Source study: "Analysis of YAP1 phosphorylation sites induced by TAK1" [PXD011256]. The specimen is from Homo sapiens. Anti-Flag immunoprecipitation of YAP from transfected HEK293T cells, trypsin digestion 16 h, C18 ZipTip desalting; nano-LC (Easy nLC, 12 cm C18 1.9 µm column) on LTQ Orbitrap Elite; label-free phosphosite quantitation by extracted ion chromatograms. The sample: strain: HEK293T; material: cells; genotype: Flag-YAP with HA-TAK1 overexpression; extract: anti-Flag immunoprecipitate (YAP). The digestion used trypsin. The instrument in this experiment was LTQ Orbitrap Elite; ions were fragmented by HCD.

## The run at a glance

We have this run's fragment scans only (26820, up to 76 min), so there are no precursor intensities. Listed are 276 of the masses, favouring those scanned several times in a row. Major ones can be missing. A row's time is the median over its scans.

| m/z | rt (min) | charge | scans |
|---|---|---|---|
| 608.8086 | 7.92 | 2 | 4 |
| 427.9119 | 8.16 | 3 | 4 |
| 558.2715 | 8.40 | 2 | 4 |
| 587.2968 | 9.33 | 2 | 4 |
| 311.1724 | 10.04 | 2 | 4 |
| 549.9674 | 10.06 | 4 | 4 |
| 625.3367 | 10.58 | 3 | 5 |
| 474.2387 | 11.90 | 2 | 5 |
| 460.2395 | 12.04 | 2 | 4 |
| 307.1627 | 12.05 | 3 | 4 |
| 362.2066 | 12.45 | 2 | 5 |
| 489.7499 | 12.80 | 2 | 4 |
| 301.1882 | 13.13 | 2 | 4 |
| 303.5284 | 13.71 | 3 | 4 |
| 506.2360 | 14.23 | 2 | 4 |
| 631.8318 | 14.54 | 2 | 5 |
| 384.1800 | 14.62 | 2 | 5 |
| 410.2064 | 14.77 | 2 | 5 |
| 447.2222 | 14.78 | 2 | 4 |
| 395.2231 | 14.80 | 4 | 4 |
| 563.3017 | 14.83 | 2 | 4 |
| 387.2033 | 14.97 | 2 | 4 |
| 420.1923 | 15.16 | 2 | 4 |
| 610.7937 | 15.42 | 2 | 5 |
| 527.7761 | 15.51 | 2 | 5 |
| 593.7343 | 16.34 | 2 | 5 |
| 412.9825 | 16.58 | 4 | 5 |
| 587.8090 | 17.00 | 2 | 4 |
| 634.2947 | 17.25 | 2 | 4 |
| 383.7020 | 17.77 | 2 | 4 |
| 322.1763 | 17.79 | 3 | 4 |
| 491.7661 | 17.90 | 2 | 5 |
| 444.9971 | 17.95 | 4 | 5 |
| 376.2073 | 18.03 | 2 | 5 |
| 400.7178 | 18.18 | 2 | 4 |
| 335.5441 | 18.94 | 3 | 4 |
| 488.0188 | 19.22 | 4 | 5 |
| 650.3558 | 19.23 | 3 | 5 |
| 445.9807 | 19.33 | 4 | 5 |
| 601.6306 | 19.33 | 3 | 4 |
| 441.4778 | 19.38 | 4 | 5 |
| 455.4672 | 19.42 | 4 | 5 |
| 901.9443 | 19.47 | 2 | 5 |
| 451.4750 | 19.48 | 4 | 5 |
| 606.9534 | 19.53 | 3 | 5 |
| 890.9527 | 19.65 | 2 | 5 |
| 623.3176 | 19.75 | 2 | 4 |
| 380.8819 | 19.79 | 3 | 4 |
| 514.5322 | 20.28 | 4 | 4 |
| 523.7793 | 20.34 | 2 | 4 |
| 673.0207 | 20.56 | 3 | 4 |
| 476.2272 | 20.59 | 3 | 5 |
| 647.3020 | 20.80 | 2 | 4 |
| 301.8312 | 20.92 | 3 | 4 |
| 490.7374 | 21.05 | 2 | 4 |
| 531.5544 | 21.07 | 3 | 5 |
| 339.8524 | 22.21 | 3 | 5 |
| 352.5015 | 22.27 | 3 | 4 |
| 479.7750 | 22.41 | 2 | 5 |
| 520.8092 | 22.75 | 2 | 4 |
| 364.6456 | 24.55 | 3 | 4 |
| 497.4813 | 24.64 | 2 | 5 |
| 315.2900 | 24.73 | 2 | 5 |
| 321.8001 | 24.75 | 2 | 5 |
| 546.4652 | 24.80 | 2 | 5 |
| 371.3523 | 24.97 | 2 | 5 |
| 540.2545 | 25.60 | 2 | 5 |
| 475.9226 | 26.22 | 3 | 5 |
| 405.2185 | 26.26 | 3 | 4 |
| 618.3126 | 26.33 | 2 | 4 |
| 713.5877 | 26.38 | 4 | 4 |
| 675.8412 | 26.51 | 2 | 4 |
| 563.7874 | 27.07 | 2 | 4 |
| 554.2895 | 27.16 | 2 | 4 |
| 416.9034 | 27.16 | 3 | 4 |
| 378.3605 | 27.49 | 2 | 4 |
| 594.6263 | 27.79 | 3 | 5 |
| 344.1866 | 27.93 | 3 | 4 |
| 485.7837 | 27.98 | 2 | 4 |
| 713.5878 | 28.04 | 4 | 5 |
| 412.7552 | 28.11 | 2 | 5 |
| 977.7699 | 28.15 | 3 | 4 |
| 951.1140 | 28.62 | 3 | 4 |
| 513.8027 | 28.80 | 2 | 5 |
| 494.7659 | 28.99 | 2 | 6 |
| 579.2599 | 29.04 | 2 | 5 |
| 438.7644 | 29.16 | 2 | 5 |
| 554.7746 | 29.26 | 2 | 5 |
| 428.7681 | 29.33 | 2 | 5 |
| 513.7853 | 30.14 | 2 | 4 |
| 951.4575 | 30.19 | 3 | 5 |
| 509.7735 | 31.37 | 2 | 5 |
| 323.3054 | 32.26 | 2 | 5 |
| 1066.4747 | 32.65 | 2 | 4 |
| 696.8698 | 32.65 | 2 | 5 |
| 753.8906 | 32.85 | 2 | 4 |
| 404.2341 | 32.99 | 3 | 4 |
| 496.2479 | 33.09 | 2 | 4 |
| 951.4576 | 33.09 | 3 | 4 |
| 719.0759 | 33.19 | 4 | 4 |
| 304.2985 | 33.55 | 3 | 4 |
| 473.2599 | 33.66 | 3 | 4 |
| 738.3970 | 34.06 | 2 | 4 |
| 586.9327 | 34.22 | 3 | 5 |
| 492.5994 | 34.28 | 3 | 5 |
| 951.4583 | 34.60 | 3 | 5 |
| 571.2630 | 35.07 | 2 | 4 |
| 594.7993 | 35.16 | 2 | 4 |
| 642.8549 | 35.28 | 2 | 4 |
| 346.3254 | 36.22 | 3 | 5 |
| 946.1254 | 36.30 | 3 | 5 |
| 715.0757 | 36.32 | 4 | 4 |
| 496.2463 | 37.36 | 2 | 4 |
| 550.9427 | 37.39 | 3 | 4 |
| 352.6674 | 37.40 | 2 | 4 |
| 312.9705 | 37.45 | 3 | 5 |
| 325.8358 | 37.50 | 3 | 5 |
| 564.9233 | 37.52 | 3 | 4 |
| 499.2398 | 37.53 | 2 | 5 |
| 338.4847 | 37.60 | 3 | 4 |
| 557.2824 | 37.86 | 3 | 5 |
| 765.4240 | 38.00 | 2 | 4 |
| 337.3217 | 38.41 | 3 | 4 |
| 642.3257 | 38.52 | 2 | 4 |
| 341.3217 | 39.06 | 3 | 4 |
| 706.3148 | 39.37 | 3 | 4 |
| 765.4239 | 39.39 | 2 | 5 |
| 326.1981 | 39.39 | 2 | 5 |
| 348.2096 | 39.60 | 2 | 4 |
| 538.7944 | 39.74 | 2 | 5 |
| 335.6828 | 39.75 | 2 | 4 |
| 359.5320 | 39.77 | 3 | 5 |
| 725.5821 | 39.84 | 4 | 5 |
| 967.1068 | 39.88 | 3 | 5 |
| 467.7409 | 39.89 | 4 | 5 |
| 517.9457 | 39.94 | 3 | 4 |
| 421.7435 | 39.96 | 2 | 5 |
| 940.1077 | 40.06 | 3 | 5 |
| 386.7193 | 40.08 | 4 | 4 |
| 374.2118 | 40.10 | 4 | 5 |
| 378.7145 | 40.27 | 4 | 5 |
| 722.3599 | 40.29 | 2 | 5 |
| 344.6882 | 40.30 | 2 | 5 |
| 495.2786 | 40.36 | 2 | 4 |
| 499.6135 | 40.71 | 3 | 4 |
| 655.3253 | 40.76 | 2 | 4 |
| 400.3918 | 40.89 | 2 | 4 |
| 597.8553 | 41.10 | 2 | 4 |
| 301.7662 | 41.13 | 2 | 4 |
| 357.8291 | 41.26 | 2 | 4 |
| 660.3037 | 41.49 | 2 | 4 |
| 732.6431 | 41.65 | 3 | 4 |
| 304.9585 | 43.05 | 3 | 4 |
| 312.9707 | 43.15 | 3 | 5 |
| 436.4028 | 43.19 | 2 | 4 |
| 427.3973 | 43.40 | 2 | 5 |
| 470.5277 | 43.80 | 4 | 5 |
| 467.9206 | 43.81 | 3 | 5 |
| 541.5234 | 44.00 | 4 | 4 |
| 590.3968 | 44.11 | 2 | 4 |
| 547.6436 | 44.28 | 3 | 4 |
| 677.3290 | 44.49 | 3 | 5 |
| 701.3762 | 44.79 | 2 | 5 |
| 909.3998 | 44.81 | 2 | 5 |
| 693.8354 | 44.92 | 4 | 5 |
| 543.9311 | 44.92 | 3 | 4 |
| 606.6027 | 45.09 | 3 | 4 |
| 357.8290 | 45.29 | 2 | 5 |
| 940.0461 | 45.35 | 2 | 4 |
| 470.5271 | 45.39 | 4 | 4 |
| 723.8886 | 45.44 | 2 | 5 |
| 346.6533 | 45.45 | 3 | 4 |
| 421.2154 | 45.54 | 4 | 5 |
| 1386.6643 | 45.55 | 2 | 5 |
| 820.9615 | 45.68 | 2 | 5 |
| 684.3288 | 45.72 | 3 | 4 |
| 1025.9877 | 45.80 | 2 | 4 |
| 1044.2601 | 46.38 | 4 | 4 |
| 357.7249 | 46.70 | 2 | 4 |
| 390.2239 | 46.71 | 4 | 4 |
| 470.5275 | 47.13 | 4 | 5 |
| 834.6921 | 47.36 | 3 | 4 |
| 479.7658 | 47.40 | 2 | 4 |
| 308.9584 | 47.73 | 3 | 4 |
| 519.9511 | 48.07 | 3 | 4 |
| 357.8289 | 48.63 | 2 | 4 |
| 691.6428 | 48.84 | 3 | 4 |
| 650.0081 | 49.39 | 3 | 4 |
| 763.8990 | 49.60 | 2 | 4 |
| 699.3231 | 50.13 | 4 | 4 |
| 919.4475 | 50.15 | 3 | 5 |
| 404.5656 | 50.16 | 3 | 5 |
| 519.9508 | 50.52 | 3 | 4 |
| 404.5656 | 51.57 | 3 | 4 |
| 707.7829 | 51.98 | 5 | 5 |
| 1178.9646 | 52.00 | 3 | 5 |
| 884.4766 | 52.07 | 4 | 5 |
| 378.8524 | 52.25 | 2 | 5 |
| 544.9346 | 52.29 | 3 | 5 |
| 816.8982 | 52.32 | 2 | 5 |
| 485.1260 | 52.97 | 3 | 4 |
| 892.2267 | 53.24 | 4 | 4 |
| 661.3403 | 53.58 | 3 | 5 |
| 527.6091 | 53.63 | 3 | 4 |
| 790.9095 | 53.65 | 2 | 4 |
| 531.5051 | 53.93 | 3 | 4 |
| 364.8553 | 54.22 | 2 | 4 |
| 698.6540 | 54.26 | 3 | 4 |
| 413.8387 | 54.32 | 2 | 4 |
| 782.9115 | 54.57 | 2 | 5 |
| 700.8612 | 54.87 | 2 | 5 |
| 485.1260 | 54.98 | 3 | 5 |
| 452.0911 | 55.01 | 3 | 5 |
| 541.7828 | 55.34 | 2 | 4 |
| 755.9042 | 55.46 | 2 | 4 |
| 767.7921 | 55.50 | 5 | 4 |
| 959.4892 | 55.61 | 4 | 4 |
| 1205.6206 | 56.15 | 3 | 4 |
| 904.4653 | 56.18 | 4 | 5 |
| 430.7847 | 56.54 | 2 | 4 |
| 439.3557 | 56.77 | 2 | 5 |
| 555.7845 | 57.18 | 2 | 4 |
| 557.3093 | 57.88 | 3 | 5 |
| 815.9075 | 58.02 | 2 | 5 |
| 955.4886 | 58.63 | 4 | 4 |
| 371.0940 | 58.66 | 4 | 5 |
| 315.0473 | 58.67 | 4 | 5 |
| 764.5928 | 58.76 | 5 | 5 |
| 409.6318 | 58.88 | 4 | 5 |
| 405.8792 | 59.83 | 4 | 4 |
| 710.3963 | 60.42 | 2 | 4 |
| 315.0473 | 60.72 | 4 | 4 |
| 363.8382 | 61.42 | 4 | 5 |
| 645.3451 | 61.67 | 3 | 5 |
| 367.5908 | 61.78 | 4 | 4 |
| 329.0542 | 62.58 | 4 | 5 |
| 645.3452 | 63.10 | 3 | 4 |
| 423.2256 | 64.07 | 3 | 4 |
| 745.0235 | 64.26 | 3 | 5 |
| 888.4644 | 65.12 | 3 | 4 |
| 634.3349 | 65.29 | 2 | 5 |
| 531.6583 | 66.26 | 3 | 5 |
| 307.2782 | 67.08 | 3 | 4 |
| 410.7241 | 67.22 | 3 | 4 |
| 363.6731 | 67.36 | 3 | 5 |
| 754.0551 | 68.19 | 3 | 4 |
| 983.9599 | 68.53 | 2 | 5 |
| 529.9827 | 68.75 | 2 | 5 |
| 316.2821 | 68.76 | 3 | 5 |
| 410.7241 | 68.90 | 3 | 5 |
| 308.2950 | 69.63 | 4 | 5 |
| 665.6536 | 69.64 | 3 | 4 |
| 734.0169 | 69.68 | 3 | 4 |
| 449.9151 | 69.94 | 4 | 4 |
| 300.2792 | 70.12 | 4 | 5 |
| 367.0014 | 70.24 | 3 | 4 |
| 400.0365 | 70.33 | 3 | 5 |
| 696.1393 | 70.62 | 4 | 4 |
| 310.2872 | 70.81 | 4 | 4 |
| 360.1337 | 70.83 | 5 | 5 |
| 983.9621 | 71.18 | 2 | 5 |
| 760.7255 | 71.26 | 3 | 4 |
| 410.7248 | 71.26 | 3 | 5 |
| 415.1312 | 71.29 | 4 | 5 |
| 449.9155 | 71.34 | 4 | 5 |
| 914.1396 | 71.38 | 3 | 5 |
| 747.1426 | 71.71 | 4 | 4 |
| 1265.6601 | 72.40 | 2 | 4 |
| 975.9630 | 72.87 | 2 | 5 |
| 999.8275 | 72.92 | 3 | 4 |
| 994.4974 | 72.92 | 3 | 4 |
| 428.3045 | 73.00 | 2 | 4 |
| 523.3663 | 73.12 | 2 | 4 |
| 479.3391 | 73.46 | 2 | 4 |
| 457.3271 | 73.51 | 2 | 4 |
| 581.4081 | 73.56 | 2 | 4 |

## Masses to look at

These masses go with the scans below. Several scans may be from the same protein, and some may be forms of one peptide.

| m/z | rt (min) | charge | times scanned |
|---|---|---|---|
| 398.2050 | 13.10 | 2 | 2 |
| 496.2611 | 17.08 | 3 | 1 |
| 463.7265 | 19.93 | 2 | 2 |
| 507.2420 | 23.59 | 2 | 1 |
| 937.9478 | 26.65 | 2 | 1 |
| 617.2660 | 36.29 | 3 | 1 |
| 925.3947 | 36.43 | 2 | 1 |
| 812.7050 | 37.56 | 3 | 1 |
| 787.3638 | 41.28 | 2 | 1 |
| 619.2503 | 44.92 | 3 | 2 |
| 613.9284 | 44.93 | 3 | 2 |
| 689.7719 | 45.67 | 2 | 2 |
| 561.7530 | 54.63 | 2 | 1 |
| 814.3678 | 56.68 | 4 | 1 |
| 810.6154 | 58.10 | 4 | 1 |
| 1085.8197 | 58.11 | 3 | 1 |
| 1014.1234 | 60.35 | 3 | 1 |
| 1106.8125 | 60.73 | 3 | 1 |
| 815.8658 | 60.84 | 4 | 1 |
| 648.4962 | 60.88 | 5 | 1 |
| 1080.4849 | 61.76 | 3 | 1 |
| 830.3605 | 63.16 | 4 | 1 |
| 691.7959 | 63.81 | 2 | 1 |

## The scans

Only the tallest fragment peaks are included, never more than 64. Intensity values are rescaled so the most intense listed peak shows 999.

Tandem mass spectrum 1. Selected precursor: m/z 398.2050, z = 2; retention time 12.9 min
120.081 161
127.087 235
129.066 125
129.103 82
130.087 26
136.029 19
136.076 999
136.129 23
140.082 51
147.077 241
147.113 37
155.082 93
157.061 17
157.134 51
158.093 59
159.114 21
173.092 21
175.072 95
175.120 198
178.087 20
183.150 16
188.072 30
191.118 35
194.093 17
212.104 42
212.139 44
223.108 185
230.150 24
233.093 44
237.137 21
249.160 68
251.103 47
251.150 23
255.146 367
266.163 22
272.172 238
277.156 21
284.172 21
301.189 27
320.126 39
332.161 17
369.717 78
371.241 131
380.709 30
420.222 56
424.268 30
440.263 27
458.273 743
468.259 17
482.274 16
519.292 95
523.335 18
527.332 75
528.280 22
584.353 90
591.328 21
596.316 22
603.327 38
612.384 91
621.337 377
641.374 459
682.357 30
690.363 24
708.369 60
Fragment assignments: y1 +R 175.120; y2 +P 272.172; y3 +V 371.241; y4 +S 458.273; y5 +Y 621.337; y6 +S 708.369; b2 +SS 175.072; y1-NH3 158.093; y2-NH3 255.146; y4-H2O 440.263; y5-H2O 603.327; y6-H2O 690.363; b2-H2O 157.061; b3-H2O 320.126; a2 147.077; internal SY-CO 223.108; internal SY-H2O 233.093; internal SY 251.103; imm(Y) 136.076
Possible peptides:
* SSYSVPR, 99%
From: Transcriptional coactivator YAP1 (YAP1, P46937)

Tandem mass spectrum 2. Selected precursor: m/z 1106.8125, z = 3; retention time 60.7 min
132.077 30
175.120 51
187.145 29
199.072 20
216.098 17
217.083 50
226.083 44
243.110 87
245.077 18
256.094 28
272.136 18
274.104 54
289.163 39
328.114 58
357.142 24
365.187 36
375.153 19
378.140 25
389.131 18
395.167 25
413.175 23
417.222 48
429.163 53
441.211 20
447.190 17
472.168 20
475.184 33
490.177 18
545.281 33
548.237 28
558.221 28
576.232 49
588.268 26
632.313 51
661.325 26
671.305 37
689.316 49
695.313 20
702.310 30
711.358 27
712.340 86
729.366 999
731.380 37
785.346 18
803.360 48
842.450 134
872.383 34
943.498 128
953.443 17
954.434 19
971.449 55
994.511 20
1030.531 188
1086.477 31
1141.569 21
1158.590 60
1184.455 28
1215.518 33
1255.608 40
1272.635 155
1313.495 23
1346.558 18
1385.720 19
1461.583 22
Fragment assignments: y1 +R 175.120; y2 +N 289.163; y3 +Q 417.222; y4 +Q 545.281; y5 +S 632.313; y6 +P 729.366; y6++ 365.187; y7 +L 842.450; y8 +T 943.498; y9 +S 1030.531; y10 +Q 1158.590; y11 +N 1272.635; y12 +I 1385.720; b4 429.163; b5 +F 576.232; b6 +L 689.316; b7 +N 803.360; b10 +S[Phospho]VD 1184.455; b11 +E 1313.495; y2-NH3 272.136; y6-H2O 711.358; y6-NH3 712.340; y10-NH3 1141.569; y11-NH3 1255.608; b5-H2O 558.221; b6-H2O 671.305; b7-H2O 785.346; b8-H3PO4 872.383; b9-H3PO4 971.449; b10-H3PO4 1086.477; b11-H3PO4 1215.518; b12-H3PO4 1346.558; b13-H3PO4 1461.583; a5 548.237; a6 661.325; internal DT-H2O 199.072; internal QS 216.098; internal DT 217.083; internal NQ 243.110; internal DE 245.077; internal DTG-H2O 256.094; internal DTG 274.104; internal PDD 328.114; internal TGDT 375.153; internal DTGD 389.131; internal PSQQ 441.211; internal PDDF 475.184; internal PDDFL 588.268; internal PDDFLN 702.310
Possible peptides:
* TPDDFLNS[Phospho]VDEMDTGDTINQSTLPSQQNR, 95%
From: Transcriptional coactivator YAP1 (YAP1, P46937)

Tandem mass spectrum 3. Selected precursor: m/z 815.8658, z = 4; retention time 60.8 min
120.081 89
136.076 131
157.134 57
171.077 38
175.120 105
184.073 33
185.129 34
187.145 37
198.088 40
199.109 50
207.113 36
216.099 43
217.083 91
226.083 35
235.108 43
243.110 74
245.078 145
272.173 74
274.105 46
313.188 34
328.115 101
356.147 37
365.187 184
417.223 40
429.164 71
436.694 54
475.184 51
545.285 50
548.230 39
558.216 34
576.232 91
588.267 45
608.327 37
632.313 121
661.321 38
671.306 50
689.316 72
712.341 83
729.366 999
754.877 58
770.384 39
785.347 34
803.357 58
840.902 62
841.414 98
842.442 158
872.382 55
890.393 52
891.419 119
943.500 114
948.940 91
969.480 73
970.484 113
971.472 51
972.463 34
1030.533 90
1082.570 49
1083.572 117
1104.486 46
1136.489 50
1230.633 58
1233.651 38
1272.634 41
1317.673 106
Compared with scan 2, the neutral mass is about 57.98 Da lighter. Shared peaks include that scan's y3, y4, y5, y6, y6++, y8, y9 and y11.
Fragment assignments: y1 +R 175.120; y3 +QN 417.223; y4 +Q 545.285; y5 +S 632.313; y6 +P 729.366; y6++ 365.187; y8 +TL 943.500; y9 +S 1030.533; y11 +NQ 1272.634; y15++ 840.902; y16++ +T 891.419; y17++ +D 948.940; y20++ +DEM 1136.489; b2 +TP 199.109; b4 +DD 429.164; b5 +F 576.232; b6 +L 689.316; b7 +N 803.357; b8 +S 890.393; b10 +VD 1104.486; y6-NH3 712.341; b6-H2O 671.306; b7-H2O 785.347; b8-H2O 872.382; a6 661.321; internal QS-H2O 198.088; internal QS 216.099; internal DT 217.083; internal NQ 243.110; internal DE 245.078; internal DTG 274.105; internal PDD 328.115; internal PDDF 475.184; internal PDDFL 588.267; imm(F) 120.081
Possible peptides:
* TPDDFLNSVDEMDTGDTINQSTLPSQQNR and a sodium ion in place of a proton (+21.982 Da), position not fixed by the fragments, 90%
From: Transcriptional coactivator YAP1 (YAP1, P46937)

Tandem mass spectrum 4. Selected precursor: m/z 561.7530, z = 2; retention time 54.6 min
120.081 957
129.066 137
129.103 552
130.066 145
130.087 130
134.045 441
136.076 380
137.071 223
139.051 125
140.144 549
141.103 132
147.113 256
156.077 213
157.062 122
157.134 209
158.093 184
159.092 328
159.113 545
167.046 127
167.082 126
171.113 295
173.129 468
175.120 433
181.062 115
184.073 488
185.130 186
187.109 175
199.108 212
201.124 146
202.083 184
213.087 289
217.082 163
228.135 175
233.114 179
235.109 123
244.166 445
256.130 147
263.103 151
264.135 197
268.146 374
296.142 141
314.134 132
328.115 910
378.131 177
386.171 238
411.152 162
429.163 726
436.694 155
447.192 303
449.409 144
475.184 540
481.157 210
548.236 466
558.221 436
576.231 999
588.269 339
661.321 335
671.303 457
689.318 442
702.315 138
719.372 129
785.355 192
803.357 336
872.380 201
Compared with scan 3, the neutral mass is about 2137.94 Da lighter. Recurring here: that scan's b2, b4, b5, b6 and b7.
Fragment assignments: y1 +D 134.045; y2 +V 233.114; b2 +TP 199.108; b3 +D 314.134; b4 +D 429.163; b5 +F 576.231; b6 +L 689.318; b7 +N 803.357; b4-H2O 411.152; b5-H2O 558.221; b6-H2O 671.303; b7-H2O 785.355; b8-H2O 872.380; a2 171.113; a5 548.236; a6 661.321; internal PDD 328.115; internal DDF 378.131; internal PDDF 475.184; internal PDDFL 588.269; internal PDDFLN 702.315; imm(F) 120.081
Possible peptides:
* TPDDFLNSVD, 99%
From: Transcriptional coactivator YAP1 (YAP1, P46937)

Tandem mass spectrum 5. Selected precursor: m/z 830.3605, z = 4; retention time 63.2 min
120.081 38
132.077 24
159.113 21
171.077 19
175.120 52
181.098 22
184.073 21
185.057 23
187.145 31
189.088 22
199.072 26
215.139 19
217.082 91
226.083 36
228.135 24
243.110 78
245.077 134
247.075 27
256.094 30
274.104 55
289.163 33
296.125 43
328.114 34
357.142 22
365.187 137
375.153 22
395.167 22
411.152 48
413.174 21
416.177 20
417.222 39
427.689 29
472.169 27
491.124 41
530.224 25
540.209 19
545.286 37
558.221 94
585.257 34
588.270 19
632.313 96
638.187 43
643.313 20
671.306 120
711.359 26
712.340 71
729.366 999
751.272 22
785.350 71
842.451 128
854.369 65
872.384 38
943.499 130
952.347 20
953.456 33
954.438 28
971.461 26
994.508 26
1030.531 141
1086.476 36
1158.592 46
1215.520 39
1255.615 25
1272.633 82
Same neutral mass as scan 2, at another charge, but 2 min later. A modification may sit on another residue here, which would move the fragments between the two sites. Shared peaks include that scan's y5, y6, y6++, y7, y8, y9, y10 and y11.
Fragment assignments: y1 +R 175.120; y2 +N 289.163; y3 +Q 417.222; y4 +Q 545.286; y5 +S 632.313; y6 +P 729.366; y6++ 365.187; y7 +L 842.451; y8 +T 943.499; y9 +S 1030.531; y10 +Q 1158.592; y11 +N 1272.633; y6-H2O 711.359; y6-NH3 712.340; y11-NH3 1255.615; b2-H3PO4 181.098; b3-H3PO4 296.125; b4-H3PO4 411.152; b4-H2O 491.124; b5-H3PO4 558.221; b5-H2O 638.187; b6-H3PO4 671.306; b6-H2O 751.272; b7-H3PO4 785.350; b8-H3PO4 872.384; b8-H2O 952.347; b10-H3PO4 1086.476; b11-H3PO4 1215.520; internal ST-H2O 171.077; internal TI-CO 187.145; internal ST 189.088; internal DT-H2O 199.072; internal TI 215.139; internal DT 217.082; internal LN 228.135; internal NQ 243.110; internal DE 245.077; internal MD 247.075; internal DTG-H2O 256.094; internal DTG 274.104; internal PDD 328.114; internal TGDT 375.153; internal NSVD 416.177; internal PDDFL 588.270; imm(F) 120.081
Possible peptides:
* T[Phospho]PDDFLNSVDEMDTGDTINQSTLPSQQNR, 95%
From: Transcriptional coactivator YAP1 (YAP1, P46937)

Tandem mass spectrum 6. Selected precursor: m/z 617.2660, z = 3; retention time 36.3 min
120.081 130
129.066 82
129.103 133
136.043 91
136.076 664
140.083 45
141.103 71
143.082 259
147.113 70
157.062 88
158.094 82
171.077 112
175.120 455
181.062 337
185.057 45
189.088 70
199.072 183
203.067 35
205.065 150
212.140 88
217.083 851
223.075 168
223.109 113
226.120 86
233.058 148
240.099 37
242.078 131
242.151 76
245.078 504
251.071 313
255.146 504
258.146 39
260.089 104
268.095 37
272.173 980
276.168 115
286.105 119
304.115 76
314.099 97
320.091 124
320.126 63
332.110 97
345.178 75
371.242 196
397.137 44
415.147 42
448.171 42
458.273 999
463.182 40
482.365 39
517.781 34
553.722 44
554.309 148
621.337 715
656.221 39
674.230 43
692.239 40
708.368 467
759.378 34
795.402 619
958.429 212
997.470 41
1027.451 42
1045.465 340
Compared with scan 1, this peptide measures about 1054.38 Da heavier. The peaks in common include scan 1's y1, y2, y3, y4, y5 and y6.
Fragment assignments: y1 +R 175.120; y2 +P 272.173; y3 +V 371.242; y4 +S 458.273; y5 +Y 621.337; y6 +S 708.368; y7 +S 795.402; y8 +M[Dioxidation] 958.429; y9 +S 1045.465; b2 +DE 245.078; b3 +S 332.110; b7 692.239; y1-NH3 158.094; y2-NH3 255.146; y9-H2O 1027.451; b3-H2O 314.099; b4-H2O 415.147; b7-H2O 674.230; a2 217.083; a3 304.115; internal ST-H2O 171.077; internal DS-H2O 185.057; internal ST 189.088; internal DS 203.067; internal SM[Dioxidation]-CO 223.075; internal SM[Dioxidation]-H2O 233.058; internal DSG-H2O 242.078; internal SM[Dioxidation] 251.071; internal SGL 258.146; internal DSG 260.089; internal SGLS 345.178; imm(Y) 136.076
Possible peptides:
* DESTDSGLSM[Dioxidation]SSYSVPR, 90%
From: Transcriptional coactivator YAP1 (YAP1, P46937)

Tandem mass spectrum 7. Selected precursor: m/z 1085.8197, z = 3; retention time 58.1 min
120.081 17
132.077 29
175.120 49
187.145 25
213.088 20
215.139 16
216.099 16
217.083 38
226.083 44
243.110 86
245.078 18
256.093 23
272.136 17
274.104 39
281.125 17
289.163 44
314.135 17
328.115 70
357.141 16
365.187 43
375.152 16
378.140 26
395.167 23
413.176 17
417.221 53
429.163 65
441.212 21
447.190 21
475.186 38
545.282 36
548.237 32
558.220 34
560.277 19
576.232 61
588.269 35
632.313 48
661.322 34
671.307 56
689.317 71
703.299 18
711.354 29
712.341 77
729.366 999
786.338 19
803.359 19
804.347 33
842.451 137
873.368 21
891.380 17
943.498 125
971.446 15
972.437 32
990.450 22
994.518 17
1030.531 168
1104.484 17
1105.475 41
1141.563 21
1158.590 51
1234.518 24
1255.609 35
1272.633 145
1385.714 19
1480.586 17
Against scan 3, the neutral mass is about 5.00 Da lighter. Shared peaks include scan 3's y3, y4, y5, y6, y6++, y8, y9 and y11.
Fragment assignments: y1 +R 175.120; y2 +N 289.163; y3 +Q 417.221; y4 +Q 545.282; y5 +S 632.313; y6 +P 729.366; y6++ 365.187; y7 +L 842.451; y8 +T 943.498; y9 +S 1030.531; y10 +Q 1158.590; y11 +N 1272.633; y12 +I 1385.714; b3 +TPD 314.135; b4 +D 429.163; b5 +F 576.232; b6 +L 689.317; b7 +N[Deamidated] 804.347; b8 +S 891.380; b9 +V 990.450; b10 +D 1105.475; b11 +E 1234.518; y2-NH3 272.136; y6-H2O 711.354; y6-NH3 712.341; y10-NH3 1141.563; y11-NH3 1255.609; b5-H2O 558.220; b6-H2O 671.307; b7-H2O 786.338; b8-H2O 873.368; b9-H2O 972.437; a5 548.237; a6 661.322; internal TI-CO 187.145; internal PD 213.088; internal TI 215.139; internal QS 216.099; internal DT 217.083; internal NQ 243.110; internal DE 245.078; internal DTG-H2O 256.093; internal DTG 274.104; internal PDD 328.115; internal TGDT 375.152; internal PSQQ 441.212; internal PDDF 475.186; internal PDDFL 588.269; internal PDDFLN[Deamidated] 703.299; imm(F) 120.081
Possible peptides:
* TPDDFLN[Deamidated]SVDEM[Oxidation]DTGDTINQSTLPSQQNR, 95%
From: Transcriptional coactivator YAP1 (YAP1, P46937)

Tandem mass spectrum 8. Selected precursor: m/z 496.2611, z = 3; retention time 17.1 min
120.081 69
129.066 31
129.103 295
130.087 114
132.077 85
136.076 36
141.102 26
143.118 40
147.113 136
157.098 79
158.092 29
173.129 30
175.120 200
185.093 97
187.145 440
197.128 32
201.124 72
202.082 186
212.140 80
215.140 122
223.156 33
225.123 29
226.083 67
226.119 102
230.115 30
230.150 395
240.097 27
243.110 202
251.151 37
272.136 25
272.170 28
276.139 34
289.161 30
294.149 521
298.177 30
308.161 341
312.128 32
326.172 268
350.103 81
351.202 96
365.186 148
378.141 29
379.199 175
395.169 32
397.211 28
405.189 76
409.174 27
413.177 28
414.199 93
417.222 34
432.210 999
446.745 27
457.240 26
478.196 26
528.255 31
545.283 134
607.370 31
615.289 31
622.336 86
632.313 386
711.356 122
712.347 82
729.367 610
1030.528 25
Compared with scan 3, the neutral mass is about 1773.67 Da lighter. The peaks in common include that scan's y1, y3, y4, y5, y6, y6++ and y9.
Fragment assignments: y1 +R 175.120; y2 +N 289.161; y3 +Q 417.222; y4 +Q 545.283; y5 +S 632.313; y6 +P 729.367; y6++ 365.186; y9 +STL 1030.528; b2 +TI 215.140; b4 +NQ 457.240; y1-NH3 158.092; y2-NH3 272.136; y4-NH3 528.255; y5-NH3 615.289; y6-H2O 711.356; y6-NH3 712.347; b2-H2O 197.128; a2 187.145; internal LPS 298.177
Possible peptides:
* TINQSTLPSQQNR, 99%
From: Transcriptional coactivator YAP1 (YAP1, P46937)

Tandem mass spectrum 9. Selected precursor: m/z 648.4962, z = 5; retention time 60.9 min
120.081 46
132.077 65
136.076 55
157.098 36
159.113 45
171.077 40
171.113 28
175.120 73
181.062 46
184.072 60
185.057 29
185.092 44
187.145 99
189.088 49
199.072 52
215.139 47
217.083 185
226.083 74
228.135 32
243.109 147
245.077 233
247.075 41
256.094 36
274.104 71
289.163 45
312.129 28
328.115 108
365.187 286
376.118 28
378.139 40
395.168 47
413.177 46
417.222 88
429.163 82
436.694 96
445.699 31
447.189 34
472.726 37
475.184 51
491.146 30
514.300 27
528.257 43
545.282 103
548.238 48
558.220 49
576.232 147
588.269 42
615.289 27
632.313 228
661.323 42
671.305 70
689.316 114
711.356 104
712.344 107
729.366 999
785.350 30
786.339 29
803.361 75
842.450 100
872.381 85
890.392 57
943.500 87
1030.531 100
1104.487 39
Against scan 3, this peptide measures about 21.99 Da lighter. Shared peaks include that scan's y1, y3, y4, y5, y6, y6++, y8 and y9.
Fragment assignments: y1 +R 175.120; y2 +N 289.163; y3 +Q 417.222; y4 +Q 545.282; y5 +S 632.313; y6 +P 729.366; y6++ 365.187; y7 +L 842.450; y8 +T 943.500; y9 +S 1030.531; b4 429.163; b5 +F 576.232; b6 +L 689.316; b7 +N 803.361; b8 +S 890.392; b10 +VD 1104.487; y4-NH3 528.257; y5-NH3 615.289; y6-H2O 711.356; y6-NH3 712.344; b5-H2O 558.220; b6-H2O 671.305; b7-H2O 785.350; b7-NH3 786.339; b8-H2O 872.381; a2 171.113; a5 548.238; a6 661.323; internal PS-CO 157.098; internal ST-H2O 171.077; internal PS 185.092; internal TI-CO 187.145; internal ST 189.088; internal DT-H2O 199.072; internal TI 215.139; internal DT 217.083; internal LN 228.135; internal NQ 243.109; internal DE 245.077; internal MD 247.075; internal DTG-H2O 256.094; internal DTG 274.104; internal PDD 328.115; internal DEM 376.118; internal PDDF 475.184; internal DEMD 491.146; internal PDDFL 588.269; imm(F) 120.081
Possible peptides:
* TPDDFLNSVDEMDTGDTINQSTLPSQQNR, 98%
From: Transcriptional coactivator YAP1 (YAP1, P46937)

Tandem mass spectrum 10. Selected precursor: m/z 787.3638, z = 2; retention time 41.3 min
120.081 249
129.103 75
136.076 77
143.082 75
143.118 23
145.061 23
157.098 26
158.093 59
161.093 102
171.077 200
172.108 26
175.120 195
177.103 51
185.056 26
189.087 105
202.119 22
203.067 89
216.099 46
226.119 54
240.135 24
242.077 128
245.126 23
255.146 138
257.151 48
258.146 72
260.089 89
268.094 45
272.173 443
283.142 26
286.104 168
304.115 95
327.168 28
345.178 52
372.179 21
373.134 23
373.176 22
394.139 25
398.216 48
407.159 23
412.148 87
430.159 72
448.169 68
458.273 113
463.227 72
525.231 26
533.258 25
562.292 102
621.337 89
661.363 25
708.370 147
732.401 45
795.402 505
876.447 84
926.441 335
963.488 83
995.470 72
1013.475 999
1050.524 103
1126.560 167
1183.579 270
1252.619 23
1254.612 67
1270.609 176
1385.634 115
Compared with scan 1, the neutral mass is about 778.32 Da heavier. The peaks in common include that scan's y1, y2, y4, y5 and y6.
Fragment assignments: y1 +R 175.120; y2 +P 272.173; y4 +SV 458.273; y5 +Y 621.337; y6 +S 708.370; y7 +S 795.402; y8 +M 926.441; y9 +S 1013.475; y10 +L 1126.560; y11 +G 1183.579; y12 +S 1270.609; y13 +D 1385.634; b2 +ST 189.087; b3 +D 304.115; b5 +SG 448.169; y1-NH3 158.093; y2-NH3 255.146; y9-H2O 995.470; b2-H2O 171.077; b3-H2O 286.104; b4-H2O 373.134; b5-H2O 430.159; a2 161.093; internal SG 145.061; internal DS-H2O 185.056; internal DS 203.067; internal SGL-H2O 240.135; internal DSG-H2O 242.077; internal SGL 258.146; internal DSG 260.089; internal SGLS 345.178; internal DSGL 373.176; imm(Y) 136.076
Possible peptides:
* STDSGLSMSSYSVPR, 99%
From: Transcriptional coactivator YAP1 (YAP1, P46937)

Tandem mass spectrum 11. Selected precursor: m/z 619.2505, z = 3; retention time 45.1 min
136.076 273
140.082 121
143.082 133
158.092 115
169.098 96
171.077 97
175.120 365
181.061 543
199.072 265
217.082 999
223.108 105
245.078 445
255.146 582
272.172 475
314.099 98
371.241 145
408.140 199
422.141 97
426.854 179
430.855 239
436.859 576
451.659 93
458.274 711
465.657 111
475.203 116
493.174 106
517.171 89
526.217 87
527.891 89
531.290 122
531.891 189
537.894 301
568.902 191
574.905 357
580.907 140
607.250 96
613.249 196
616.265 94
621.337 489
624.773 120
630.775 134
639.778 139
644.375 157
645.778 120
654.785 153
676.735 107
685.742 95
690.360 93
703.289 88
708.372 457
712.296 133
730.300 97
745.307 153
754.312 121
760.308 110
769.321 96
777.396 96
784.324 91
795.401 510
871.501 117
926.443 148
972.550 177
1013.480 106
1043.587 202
Relative to scan 6, the neutral mass is about 5.95 Da heavier. The peaks in common include that scan's b2, y1, y2, y3, y4, y5, y6 and y7.
Fragment assignments: y1 +R 175.120; y2 +P 272.172; y3 +V 371.241; y4 +S 458.274; y5 +Y 621.337; y6 +S 708.372; y7 +S 795.401; y8 +M 926.443; y9 +S 1013.480; y13++ 712.296; y15+++ +ST 537.894; y16+++ +E 580.907; b2 +DE 245.078; y1-NH3 158.092; y2-NH3 255.146; y6-H2O 690.360; y7-H2O 777.396; y13-H2O++ 703.289; y14-NH3++ 754.312; b3-H2O 314.099; a2 217.082; precursor-H2O+++ 613.249; imm(Y) 136.076
Possible peptides:
* DESTDSGLSMSSYSVPR, carrying a calcium ion in place of two protons (+37.947 Da) at an undetermined site, 90%
From: Transcriptional coactivator YAP1 (YAP1, P46937)

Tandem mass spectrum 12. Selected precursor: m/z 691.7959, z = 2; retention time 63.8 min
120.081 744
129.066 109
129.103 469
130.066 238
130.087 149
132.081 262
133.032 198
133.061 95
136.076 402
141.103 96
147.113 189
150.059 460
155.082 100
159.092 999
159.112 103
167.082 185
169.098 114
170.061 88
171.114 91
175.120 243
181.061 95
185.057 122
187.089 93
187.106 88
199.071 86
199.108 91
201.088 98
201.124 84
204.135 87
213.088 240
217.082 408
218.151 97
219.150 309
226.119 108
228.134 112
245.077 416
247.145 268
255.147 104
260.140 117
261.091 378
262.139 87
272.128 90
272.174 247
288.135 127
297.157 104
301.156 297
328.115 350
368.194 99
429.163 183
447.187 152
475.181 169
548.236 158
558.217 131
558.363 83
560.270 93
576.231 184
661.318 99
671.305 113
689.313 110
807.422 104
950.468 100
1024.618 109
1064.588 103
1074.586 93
Against scan 4, the neutral mass is about 260.09 Da heavier. The peaks in common include that scan's b2, b4, b5 and b6.
Fragment assignments: y1 +M 150.059; b2 +TP 199.108; b4 +DD 429.163; b5 +F 576.231; b6 +L 689.313; y2-H2O 261.091; y4-H2O 475.181; b5-H2O 558.217; b6-H2O 671.305; a2 171.114; a5 548.236; a6 661.318; internal PDD 328.115; imm(F) 120.081
Possible peptides:
* TPDDFLNSVDEM, 85%
From: Transcriptional coactivator YAP1 (YAP1, P46937)

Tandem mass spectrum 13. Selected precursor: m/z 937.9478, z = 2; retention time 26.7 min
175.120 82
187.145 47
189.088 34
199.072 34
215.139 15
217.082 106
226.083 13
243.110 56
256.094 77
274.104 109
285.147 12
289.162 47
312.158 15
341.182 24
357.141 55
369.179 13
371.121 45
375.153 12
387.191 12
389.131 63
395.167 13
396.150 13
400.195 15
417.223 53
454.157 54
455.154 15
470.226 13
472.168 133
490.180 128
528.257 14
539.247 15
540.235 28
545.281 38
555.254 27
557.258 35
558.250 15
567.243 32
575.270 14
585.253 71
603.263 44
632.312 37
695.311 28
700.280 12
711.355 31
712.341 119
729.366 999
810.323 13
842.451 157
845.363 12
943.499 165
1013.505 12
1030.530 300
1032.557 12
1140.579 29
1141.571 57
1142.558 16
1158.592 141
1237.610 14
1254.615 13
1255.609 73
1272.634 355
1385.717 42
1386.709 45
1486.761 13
Relative to scan 8, the neutral mass is about 388.12 Da heavier. The peaks in common include that scan's y1, y2, y3, y4, y5, y6 and y9. Moved by the same mass: scan 8's b2 to 603.263 (b6 here), b4 to 845.363 (b8 here).
Fragment assignments: y1 +R 175.120; y2 +N 289.162; y3 +Q 417.223; y4 +Q 545.281; y5 +S 632.312; y6 +P 729.366; y7 +L 842.451; y8 +T 943.499; y9 +S 1030.530; y10 +Q 1158.592; y11 +N 1272.634; y12 +I 1385.717; y13 +T 1486.761; b2 +DT 217.082; b3 +G 274.104; b4 +D 389.131; b5 +T 490.180; b6 +I 603.263; b8 +NQ 845.363; y3-NH3 400.195; y4-NH3 528.257; y6-H2O 711.355; y6-NH3 712.341; y9-NH3 1013.505; y10-H2O 1140.579; y10-NH3 1141.571; y11-H2O 1254.615; y11-NH3 1255.609; b2-H2O 199.072; b3-H2O 256.094; b4-H2O 371.121; b5-H2O 472.168; b6-H2O 585.253; b7-NH3 700.280; a2 189.088; a6 575.270; internal TI-CO 187.145; internal TI 215.139; internal NQ 243.110; internal TGDT 375.153; internal GDTI 387.191; internal PSQQN 555.254; y12 M+1 1386.709
Possible peptides:
* DTGDTINQSTLPSQQNR, 99%
From: Transcriptional coactivator YAP1 (YAP1, P46937)

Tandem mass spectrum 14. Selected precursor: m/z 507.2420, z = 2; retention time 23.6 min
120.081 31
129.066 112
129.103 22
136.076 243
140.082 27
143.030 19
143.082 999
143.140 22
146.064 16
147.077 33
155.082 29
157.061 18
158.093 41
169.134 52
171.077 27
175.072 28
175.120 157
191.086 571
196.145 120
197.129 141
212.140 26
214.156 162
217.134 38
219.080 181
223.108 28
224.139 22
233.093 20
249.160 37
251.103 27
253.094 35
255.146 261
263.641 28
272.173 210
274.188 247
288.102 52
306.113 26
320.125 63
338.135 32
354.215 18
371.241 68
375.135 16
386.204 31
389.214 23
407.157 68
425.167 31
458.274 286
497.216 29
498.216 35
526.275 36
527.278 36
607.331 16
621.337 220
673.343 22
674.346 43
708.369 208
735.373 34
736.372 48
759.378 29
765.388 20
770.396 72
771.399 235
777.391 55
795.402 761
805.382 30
Against scan 1, the neutral mass is about 218.07 Da heavier. Recurring here: scan 1's y1, y2, y3, y4, y5 and y6.
Fragment assignments: y1 +R 175.120; y2 +P 272.173; y3 +V 371.241; y4 +S 458.274; y5 +Y 621.337; y6 +S 708.369; y7 +S 795.402; b2 +SM 219.080; b3 +S 306.113; y1-NH3 158.093; y2-NH3 255.146; y3-NH3 354.215; y7-H2O 777.391; b3-H2O 288.102; b4-H2O 375.135; a2 191.086; internal SS-CO 147.077; internal SS-H2O 157.061; internal VP-CO 169.134; internal SS 175.072; internal VP 197.129; internal SY-CO 223.108; internal SY-H2O 233.093; internal SY 251.103; internal SSY-H2O 320.125; internal SSY 338.135; internal SSYS 425.167; imm(Y) 136.076
Possible peptides:
* SMSSYSVPR, 99%
From: Transcriptional coactivator YAP1 (YAP1, P46937)

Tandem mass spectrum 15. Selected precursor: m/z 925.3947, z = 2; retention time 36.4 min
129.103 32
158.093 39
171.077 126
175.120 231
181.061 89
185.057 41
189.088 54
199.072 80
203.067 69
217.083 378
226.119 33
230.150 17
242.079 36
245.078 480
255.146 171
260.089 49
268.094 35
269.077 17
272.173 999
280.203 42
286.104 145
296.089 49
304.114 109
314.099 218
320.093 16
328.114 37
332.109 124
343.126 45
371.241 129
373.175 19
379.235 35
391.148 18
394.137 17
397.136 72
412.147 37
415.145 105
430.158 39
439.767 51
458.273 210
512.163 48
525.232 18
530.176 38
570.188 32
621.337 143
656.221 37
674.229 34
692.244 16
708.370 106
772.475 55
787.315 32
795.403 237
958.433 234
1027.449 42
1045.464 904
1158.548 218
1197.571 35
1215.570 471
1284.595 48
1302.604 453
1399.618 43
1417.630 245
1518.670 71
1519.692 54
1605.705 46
The same neutral mass as scan 6, at another charge and at about the same time. Shared peaks include that scan's y2, y3, y4, y5, y6, y7, y8 and y9.
Fragment assignments: y1 +R 175.120; y2 +P 272.173; y3 +V 371.241; y4 +S 458.273; y5 +Y 621.337; y6 +S 708.370; y7 +S 795.403; y8 +M[Dioxidation] 958.433; y9 +S 1045.464; y10 +L 1158.548; y11 +G 1215.570; y12 +S 1302.604; y13 +D 1417.630; y14 +T 1518.670; y15 +S 1605.705; b2 +DE 245.078; b3 +S 332.109; b7 692.244; y1-NH3 158.093; y2-NH3 255.146; y9-H2O 1027.449; y11-H2O 1197.571; y12-H2O 1284.595; y13-H2O 1399.618; b3-H2O 314.099; b4-H2O 415.145; b5-H2O 530.176; b7-H2O 674.229; b8-H2O 787.315; a2 217.083; a3 304.114; internal ST-H2O 171.077; internal DS-H2O 185.057; internal ST 189.088; internal DS 203.067; internal DSG-H2O 242.079; internal DSG 260.089; internal DSGL 373.175; internal STDS 391.148
Possible peptides:
* DESTDSGLSM[Dioxidation]SSYSVPR, 90%
From: Transcriptional coactivator YAP1 (YAP1, P46937)

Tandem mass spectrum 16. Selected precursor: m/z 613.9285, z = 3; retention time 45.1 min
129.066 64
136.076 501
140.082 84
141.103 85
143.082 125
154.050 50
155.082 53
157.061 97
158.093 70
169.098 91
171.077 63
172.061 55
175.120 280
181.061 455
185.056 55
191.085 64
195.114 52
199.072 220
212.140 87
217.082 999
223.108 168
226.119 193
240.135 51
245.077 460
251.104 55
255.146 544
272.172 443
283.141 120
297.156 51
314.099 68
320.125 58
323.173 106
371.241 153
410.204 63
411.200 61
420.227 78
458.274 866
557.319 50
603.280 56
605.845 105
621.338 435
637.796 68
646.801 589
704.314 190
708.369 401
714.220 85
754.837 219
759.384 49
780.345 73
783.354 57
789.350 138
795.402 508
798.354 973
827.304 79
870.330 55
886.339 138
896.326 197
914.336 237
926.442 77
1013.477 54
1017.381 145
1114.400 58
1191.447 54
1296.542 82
Fragment assignments: no assignments
Possible peptides: none found

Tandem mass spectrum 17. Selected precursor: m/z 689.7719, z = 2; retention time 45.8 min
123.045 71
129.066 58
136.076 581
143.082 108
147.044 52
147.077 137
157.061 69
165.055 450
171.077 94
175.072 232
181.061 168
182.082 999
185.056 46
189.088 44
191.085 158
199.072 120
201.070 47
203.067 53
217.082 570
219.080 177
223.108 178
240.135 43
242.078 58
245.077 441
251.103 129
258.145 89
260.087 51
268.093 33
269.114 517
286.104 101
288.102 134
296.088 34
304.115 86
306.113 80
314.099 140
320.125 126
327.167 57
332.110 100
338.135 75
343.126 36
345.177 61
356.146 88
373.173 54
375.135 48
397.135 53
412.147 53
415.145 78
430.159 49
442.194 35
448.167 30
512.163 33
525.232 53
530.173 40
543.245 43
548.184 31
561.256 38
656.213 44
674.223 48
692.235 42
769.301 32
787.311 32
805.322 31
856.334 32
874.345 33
Against scan 15, the neutral mass is about 471.25 Da lighter. Shared peaks include that scan's b2, b3 and b7.
Fragment assignments: y1 +Y 182.082; y2 +S 269.114; y3 +S 356.146; b2 +DE 245.077; b3 +S 332.110; b5 +TD 548.184; b7 +SG 692.235; b8 +L 805.322; y2-H2O 251.103; y3-H2O 338.135; b3-H2O 314.099; b4-H2O 415.145; b5-H2O 530.173; b7-H2O 674.223; b8-H2O 787.311; b9-H2O 874.345; a2 217.082; a3 304.115; internal SS-CO 147.077; internal SS-H2O 157.061; internal ST-H2O 171.077; internal SS 175.072; internal DS-H2O 185.056; internal ST 189.088; internal SM-CO 191.085; internal SM-H2O 201.070; internal DS 203.067; internal SM 219.080; internal SGL-H2O 240.135; internal DSG-H2O 242.078; internal SGL 258.145; internal DSG 260.087; internal SMS-H2O 288.102; internal SMS 306.113; internal SGLS 345.177; internal DSGL 373.173; imm(Y) 136.076
Possible peptides:
* DESTDSGLSMSSY, 99%
From: Transcriptional coactivator YAP1 (YAP1, P46937)

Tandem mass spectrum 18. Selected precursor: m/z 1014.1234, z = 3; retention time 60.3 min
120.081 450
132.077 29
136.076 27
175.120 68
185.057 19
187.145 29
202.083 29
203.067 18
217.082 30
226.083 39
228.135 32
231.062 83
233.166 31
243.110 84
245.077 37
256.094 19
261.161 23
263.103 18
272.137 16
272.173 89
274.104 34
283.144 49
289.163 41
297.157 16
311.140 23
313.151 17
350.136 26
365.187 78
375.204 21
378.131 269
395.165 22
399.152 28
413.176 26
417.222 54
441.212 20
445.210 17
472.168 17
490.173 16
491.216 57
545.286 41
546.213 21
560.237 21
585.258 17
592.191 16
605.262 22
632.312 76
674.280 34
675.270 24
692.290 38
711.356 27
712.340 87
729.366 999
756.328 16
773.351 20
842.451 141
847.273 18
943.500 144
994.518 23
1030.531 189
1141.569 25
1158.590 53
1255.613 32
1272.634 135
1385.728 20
Compared with scan 9, the neutral mass is about 198.10 Da lighter. Recurring here: scan 9's y3, y4, y5, y6, y6++, y7, y8 and y9. Shifted by that mass: scan 9's b4 to 231.062 (b2 here), b5 to 378.131 (b3 here), b6 to 491.216 (b4 here), b7 to 605.262 (b5 here), b8 to 692.290 (b6 here).
Fragment assignments: y1 +R 175.120; y2 +N 289.163; y3 +Q 417.222; y4 +Q 545.286; y5 +S 632.312; y6 +P 729.366; y6++ 365.187; y7 +L 842.451; y8 +T 943.500; y9 +S 1030.531; y10 +Q 1158.590; y11 +N 1272.634; y12 +I 1385.728; b2 +DD 231.062; b3 +F 378.131; b4 +L 491.216; b5 +N 605.262; b6 +S 692.290; y2-NH3 272.137; y6-H2O 711.356; y6-NH3 712.340; y10-NH3 1141.569; y11-NH3 1255.613; b6-H2O 674.280; b6-NH3 675.270; b7-H2O 773.351; a2 203.067; a3 350.136; internal NS 202.083; internal DT 217.082; internal LN 228.135; internal FL-CO 233.166; internal NQ 243.110; internal DE 245.077; internal DTG-H2O 256.094; internal FL 261.161; internal DF 263.103; internal DTG 274.104; internal PSQ 313.151; internal FLN 375.204; internal PSQQ 441.212; imm(F) 120.081
Possible peptides:
* DDFLNSVDEMDTGDTINQSTLPSQQNR, 99%
From: Transcriptional coactivator YAP1 (YAP1, P46937)

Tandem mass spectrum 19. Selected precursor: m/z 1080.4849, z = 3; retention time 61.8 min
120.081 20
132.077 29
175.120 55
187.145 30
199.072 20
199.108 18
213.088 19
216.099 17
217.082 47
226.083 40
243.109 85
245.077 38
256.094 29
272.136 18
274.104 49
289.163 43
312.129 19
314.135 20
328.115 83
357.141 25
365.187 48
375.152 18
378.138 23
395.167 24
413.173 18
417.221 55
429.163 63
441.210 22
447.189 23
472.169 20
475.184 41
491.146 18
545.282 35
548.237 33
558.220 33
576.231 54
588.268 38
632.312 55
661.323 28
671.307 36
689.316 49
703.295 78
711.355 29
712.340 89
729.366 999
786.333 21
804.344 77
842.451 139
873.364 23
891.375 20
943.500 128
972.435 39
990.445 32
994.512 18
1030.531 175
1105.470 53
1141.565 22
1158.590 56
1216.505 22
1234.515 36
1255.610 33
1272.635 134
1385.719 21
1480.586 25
Relative to scan 9, this peptide measures about 0.99 Da heavier. Recurring here: that scan's y3, y4, y5, y6, y6++, y7, y8 and y9. Moved by the same mass: scan 9's b7 to 804.344, b8 to 891.375, b10 to 1105.470.
Fragment assignments: y1 +R 175.120; y2 +N 289.163; y3 +Q 417.221; y4 +Q 545.282; y5 +S 632.312; y6 +P 729.366; y6++ 365.187; y7 +L 842.451; y8 +T 943.500; y9 +S 1030.531; y10 +Q 1158.590; y11 +N 1272.635; y12 +I 1385.719; b2 +TP 199.108; b3 +D 314.135; b4 +D 429.163; b5 +F 576.231; b6 +L 689.316; b7 +N[Deamidated] 804.344; b8 +S 891.375; b9 +V 990.445; b10 +D 1105.470; b11 +E 1234.515; b13 +MD 1480.586; y2-NH3 272.136; y6-H2O 711.355; y6-NH3 712.340; y10-NH3 1141.565; y11-NH3 1255.610; b5-H2O 558.220; b6-H2O 671.307; b7-H2O 786.333; b8-H2O 873.364; b9-H2O 972.435; b11-H2O 1216.505; a5 548.237; a6 661.323; internal DT-H2O 199.072; internal PD 213.088; internal QS 216.099; internal DT 217.082; internal NQ 243.109; internal DE 245.077; internal DTG-H2O 256.094; internal DTG 274.104; internal PDD 328.115; internal TGDT 375.152; internal PSQQ 441.210; internal PDDF 475.184; internal DEMD 491.146; internal PDDFL 588.268; internal PDDFLN[Deamidated] 703.295; imm(F) 120.081
Possible peptides:
* TPDDFLN[Deamidated]SVDEMDTGDTINQSTLPSQQNR, 99%
From: Transcriptional coactivator YAP1 (YAP1, P46937)

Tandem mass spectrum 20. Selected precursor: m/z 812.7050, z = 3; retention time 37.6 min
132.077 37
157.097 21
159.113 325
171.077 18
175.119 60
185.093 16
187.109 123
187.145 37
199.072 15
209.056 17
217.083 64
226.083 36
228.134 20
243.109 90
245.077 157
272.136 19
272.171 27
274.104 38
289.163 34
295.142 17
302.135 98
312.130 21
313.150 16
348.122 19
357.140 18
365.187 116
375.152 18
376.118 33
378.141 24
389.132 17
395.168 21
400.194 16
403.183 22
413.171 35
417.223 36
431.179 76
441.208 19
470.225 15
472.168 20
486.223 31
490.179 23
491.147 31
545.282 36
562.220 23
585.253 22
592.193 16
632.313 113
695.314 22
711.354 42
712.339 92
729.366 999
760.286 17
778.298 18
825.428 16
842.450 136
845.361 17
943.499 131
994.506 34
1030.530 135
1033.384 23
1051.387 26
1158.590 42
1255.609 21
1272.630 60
Against scan 13, the neutral mass is about 561.21 Da heavier. Recurring here: scan 13's y4, y5, y6, y7, y8, y9, y10 and y11. Shifted by that mass: scan 13's b2 to 778.298 (b7 here), b5 to 1051.387 (b10 here).
Fragment assignments: y1 +R 175.119; y2 +N 289.163; y3 +Q 417.223; y4 +Q 545.282; y5 +S 632.313; y6 +P 729.366; y6++ 365.187; y7 +L 842.450; y8 +T 943.499; y9 +S 1030.530; y10 +Q 1158.590; y11 +N 1272.630; b2 +SV 187.109; b3 +D 302.135; b4 +E 431.179; b5 +M 562.220; b7 +DT 778.298; b10 +GDT 1051.387; y2-NH3 272.136; y3-NH3 400.194; y6-H2O 711.354; y6-NH3 712.339; y7-NH3 825.428; y11-NH3 1255.609; b4-H2O 413.171; b7-H2O 760.286; b10-H2O 1033.384; a2 159.113; a4 403.183; internal PS-CO 157.097; internal PS 185.093; internal DT-H2O 199.072; internal DT 217.083; internal IN 228.134; internal NQ 243.109; internal DE 245.077; internal DTG 274.104; internal PSQ-H2O 295.142; internal PSQ 313.150; internal MDT 348.122; internal TGDT 375.152; internal DEM 376.118; internal DTGD 389.132; internal PSQQ 441.208; internal DEMD 491.147
Possible peptides:
* SVDEMDTGDTINQSTLPSQQNR, 99%
From: Transcriptional coactivator YAP1 (YAP1, P46937)

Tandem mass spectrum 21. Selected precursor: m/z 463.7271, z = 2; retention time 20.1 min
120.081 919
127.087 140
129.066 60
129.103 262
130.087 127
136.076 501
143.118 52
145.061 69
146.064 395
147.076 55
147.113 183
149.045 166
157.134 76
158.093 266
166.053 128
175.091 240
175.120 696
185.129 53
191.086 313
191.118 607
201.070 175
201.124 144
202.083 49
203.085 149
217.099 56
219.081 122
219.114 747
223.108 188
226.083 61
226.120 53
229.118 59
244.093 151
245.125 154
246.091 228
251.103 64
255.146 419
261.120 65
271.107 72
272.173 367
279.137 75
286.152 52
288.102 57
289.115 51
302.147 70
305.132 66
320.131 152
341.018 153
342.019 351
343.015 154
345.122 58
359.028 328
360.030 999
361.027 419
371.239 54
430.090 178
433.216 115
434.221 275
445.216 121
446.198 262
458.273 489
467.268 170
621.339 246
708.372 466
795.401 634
Relative to scan 14, the neutral mass is about 87.03 Da lighter. Recurring here: scan 14's y1, y2, y3, y4, y5, y6 and y7. Shifted by that mass: scan 14's b3 to 219.081 (b2 here).
Fragment assignments: y1 +R 175.120; y2 +P 272.173; y3 +V 371.239; y4 +S 458.273; y5 +Y 621.339; y6 +S 708.372; y7 +S 795.401; b2 +MS 219.081; y1-NH3 158.093; y2-NH3 255.146; b2-H2O 201.070; b3-H2O 288.102; a2 191.086; imm(Y) 136.076
Possible peptides:
* MSSYSVPR, 99%
From: Transcriptional coactivator YAP1 (YAP1, P46937)

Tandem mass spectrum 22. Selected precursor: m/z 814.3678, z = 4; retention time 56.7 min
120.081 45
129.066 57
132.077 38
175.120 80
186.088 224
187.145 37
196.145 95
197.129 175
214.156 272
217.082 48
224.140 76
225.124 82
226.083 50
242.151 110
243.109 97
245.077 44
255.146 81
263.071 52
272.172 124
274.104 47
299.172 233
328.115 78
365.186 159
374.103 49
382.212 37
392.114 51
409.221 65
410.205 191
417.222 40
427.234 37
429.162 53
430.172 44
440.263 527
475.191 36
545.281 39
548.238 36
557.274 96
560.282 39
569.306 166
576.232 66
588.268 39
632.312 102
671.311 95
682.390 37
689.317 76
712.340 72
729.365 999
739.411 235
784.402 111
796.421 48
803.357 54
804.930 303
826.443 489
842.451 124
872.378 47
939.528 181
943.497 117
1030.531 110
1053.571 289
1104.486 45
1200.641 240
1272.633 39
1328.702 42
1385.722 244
Relative to scan 7, the neutral mass is about 1.00 Da lighter. The peaks in common include scan 7's y5, y6, y6++, y7, y8, y9, y11 and y12. Moved by the same mass: scan 7's b7 to 803.357, b10 to 1104.486.
Fragment assignments: y1 +R 175.120; y3 +QN 417.222; y4 +Q 545.281; y5 +S 632.312; y6 +P 729.365; y6++ 365.186; y7 +L 842.451; y8 +T 943.497; y9 +S 1030.531; y11 +NQ 1272.633; y12 +I 1385.722; b4 429.162; b5 +F 576.232; b6 +L 689.317; b7 +N 803.357; b10 +SVD 1104.486; y6-NH3 712.340; b6-H2O 671.311; b8-H2O 872.378; a5 548.238; internal DTG 274.104; internal PDD 328.115; internal DEM[Oxidation]-H2O 374.103; internal DEM[Oxidation] 392.114; internal PDDFL 588.268; imm(F) 120.081
Possible peptides:
* TPDDFLNSVDEM[Oxidation]DTGDTINQSTLPSQQNR, 99%
From: Transcriptional coactivator YAP1 (YAP1, P46937)

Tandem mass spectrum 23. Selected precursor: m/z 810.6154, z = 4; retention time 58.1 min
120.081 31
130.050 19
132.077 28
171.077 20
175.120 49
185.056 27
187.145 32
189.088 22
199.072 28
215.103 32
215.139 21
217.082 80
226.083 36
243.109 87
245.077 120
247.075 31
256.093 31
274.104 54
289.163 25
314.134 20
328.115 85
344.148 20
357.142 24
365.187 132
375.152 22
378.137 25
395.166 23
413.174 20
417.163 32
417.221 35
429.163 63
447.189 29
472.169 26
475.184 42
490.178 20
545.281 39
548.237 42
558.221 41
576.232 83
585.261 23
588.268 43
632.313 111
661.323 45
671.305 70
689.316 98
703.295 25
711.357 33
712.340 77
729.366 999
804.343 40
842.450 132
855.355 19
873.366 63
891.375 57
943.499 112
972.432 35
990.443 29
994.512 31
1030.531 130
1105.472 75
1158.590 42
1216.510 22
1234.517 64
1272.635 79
The same neutral mass as scan 19, at another charge, but 4 min earlier. Shared peaks include that scan's y5, y6, y6++, y7, y8, y9, y10 and y11.
Fragment assignments: y1 +R 175.120; y2 +N 289.163; y3 +Q 417.221; y4 +Q 545.281; y5 +S 632.313; y6 +P 729.366; y6++ 365.187; y7 +L 842.450; y8 +T 943.499; y9 +S 1030.531; y10 +Q 1158.590; y11 +N 1272.635; b3 +TPD 314.134; b4 +D 429.163; b5 +F 576.232; b6 +L 689.316; b7 +N[Deamidated] 804.343; b8 +S 891.375; b9 +V 990.443; b10 +D 1105.472; b11 +E 1234.517; y6-H2O 711.357; y6-NH3 712.340; b5-H2O 558.221; b6-H2O 671.305; b8-H2O 873.366; b9-H2O 972.432; b11-H2O 1216.510; a5 548.237; a6 661.323; internal ST-H2O 171.077; internal TI-CO 187.145; internal ST 189.088; internal DT-H2O 199.072; internal VD 215.103; internal TI 215.139; internal DT 217.082; internal NQ 243.109; internal DE 245.077; internal MD 247.075; internal DTG-H2O 256.093; internal DTG 274.104; internal PDD 328.115; internal VDE 344.148; internal TGDT 375.152; internal N[Deamidated]SVD 417.163; internal PDDF 475.184; internal PDDFL 588.268; internal PDDFLN[Deamidated] 703.295; imm(F) 120.081
Possible peptides:
* TPDDFLN[Deamidated]SVDEMDTGDTINQSTLPSQQNR, 98%
From: Transcriptional coactivator YAP1 (YAP1, P46937)

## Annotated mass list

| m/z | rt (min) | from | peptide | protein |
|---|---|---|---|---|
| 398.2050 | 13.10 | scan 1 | SSYSVPR | YAP1 |
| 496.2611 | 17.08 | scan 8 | TINQSTLPSQQNR | YAP1 |
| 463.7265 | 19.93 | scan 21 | MSSYSVPR | YAP1 |
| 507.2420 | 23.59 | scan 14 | SMSSYSVPR | YAP1 |
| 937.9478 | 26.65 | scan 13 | DTGDTINQSTLPSQQNR | YAP1 |
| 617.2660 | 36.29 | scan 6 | DESTDSGLSM[Dioxidation]SSYSVPR | YAP1 |
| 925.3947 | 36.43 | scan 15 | DESTDSGLSM[Dioxidation]SSYSVPR | YAP1 |
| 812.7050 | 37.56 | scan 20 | SVDEMDTGDTINQSTLPSQQNR | YAP1 |
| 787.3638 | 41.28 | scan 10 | STDSGLSMSSYSVPR | YAP1 |
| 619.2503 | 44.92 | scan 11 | DESTDSGLSMSSYSVPR, carrying a calcium ion in place of two protons (+37.947 Da) at an undetermined site | YAP1 |
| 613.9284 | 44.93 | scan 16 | not assigned | - |
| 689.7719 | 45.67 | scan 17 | DESTDSGLSMSSY | YAP1 |
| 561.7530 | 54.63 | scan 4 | TPDDFLNSVD | YAP1 |
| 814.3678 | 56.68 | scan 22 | TPDDFLNSVDEM[Oxidation]DTGDTINQSTLPSQQNR | YAP1 |
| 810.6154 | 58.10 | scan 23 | TPDDFLN[Deamidated]SVDEMDTGDTINQSTLPSQQNR | YAP1 |
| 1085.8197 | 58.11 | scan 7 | TPDDFLN[Deamidated]SVDEM[Oxidation]DTGDTINQSTLPSQQNR | YAP1 |
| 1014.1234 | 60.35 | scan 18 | DDFLNSVDEMDTGDTINQSTLPSQQNR | YAP1 |
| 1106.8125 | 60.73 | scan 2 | TPDDFLNS[Phospho]VDEMDTGDTINQSTLPSQQNR | YAP1 |
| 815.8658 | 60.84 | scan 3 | TPDDFLNSVDEMDTGDTINQSTLPSQQNR plus a sodium ion in place of a proton (+21.982 Da), site not determined | YAP1 |
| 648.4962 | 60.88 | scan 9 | TPDDFLNSVDEMDTGDTINQSTLPSQQNR | YAP1 |
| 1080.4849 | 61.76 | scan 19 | TPDDFLN[Deamidated]SVDEMDTGDTINQSTLPSQQNR | YAP1 |
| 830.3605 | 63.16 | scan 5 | T[Phospho]PDDFLNSVDEMDTGDTINQSTLPSQQNR | YAP1 |
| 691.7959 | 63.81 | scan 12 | TPDDFLNSVDEM | YAP1 |

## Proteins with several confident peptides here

- Scans 1, 2, 3, 4, 5, 6, 7, 8, 9, 10, 11, 12, 13, 14, 15, 17, 18, 19, 20, 21, 22 and 23: 13 peptides of Transcriptional coactivator YAP1 (YAP1, P46937). These scans cover residues 395-440 of its 504 residues.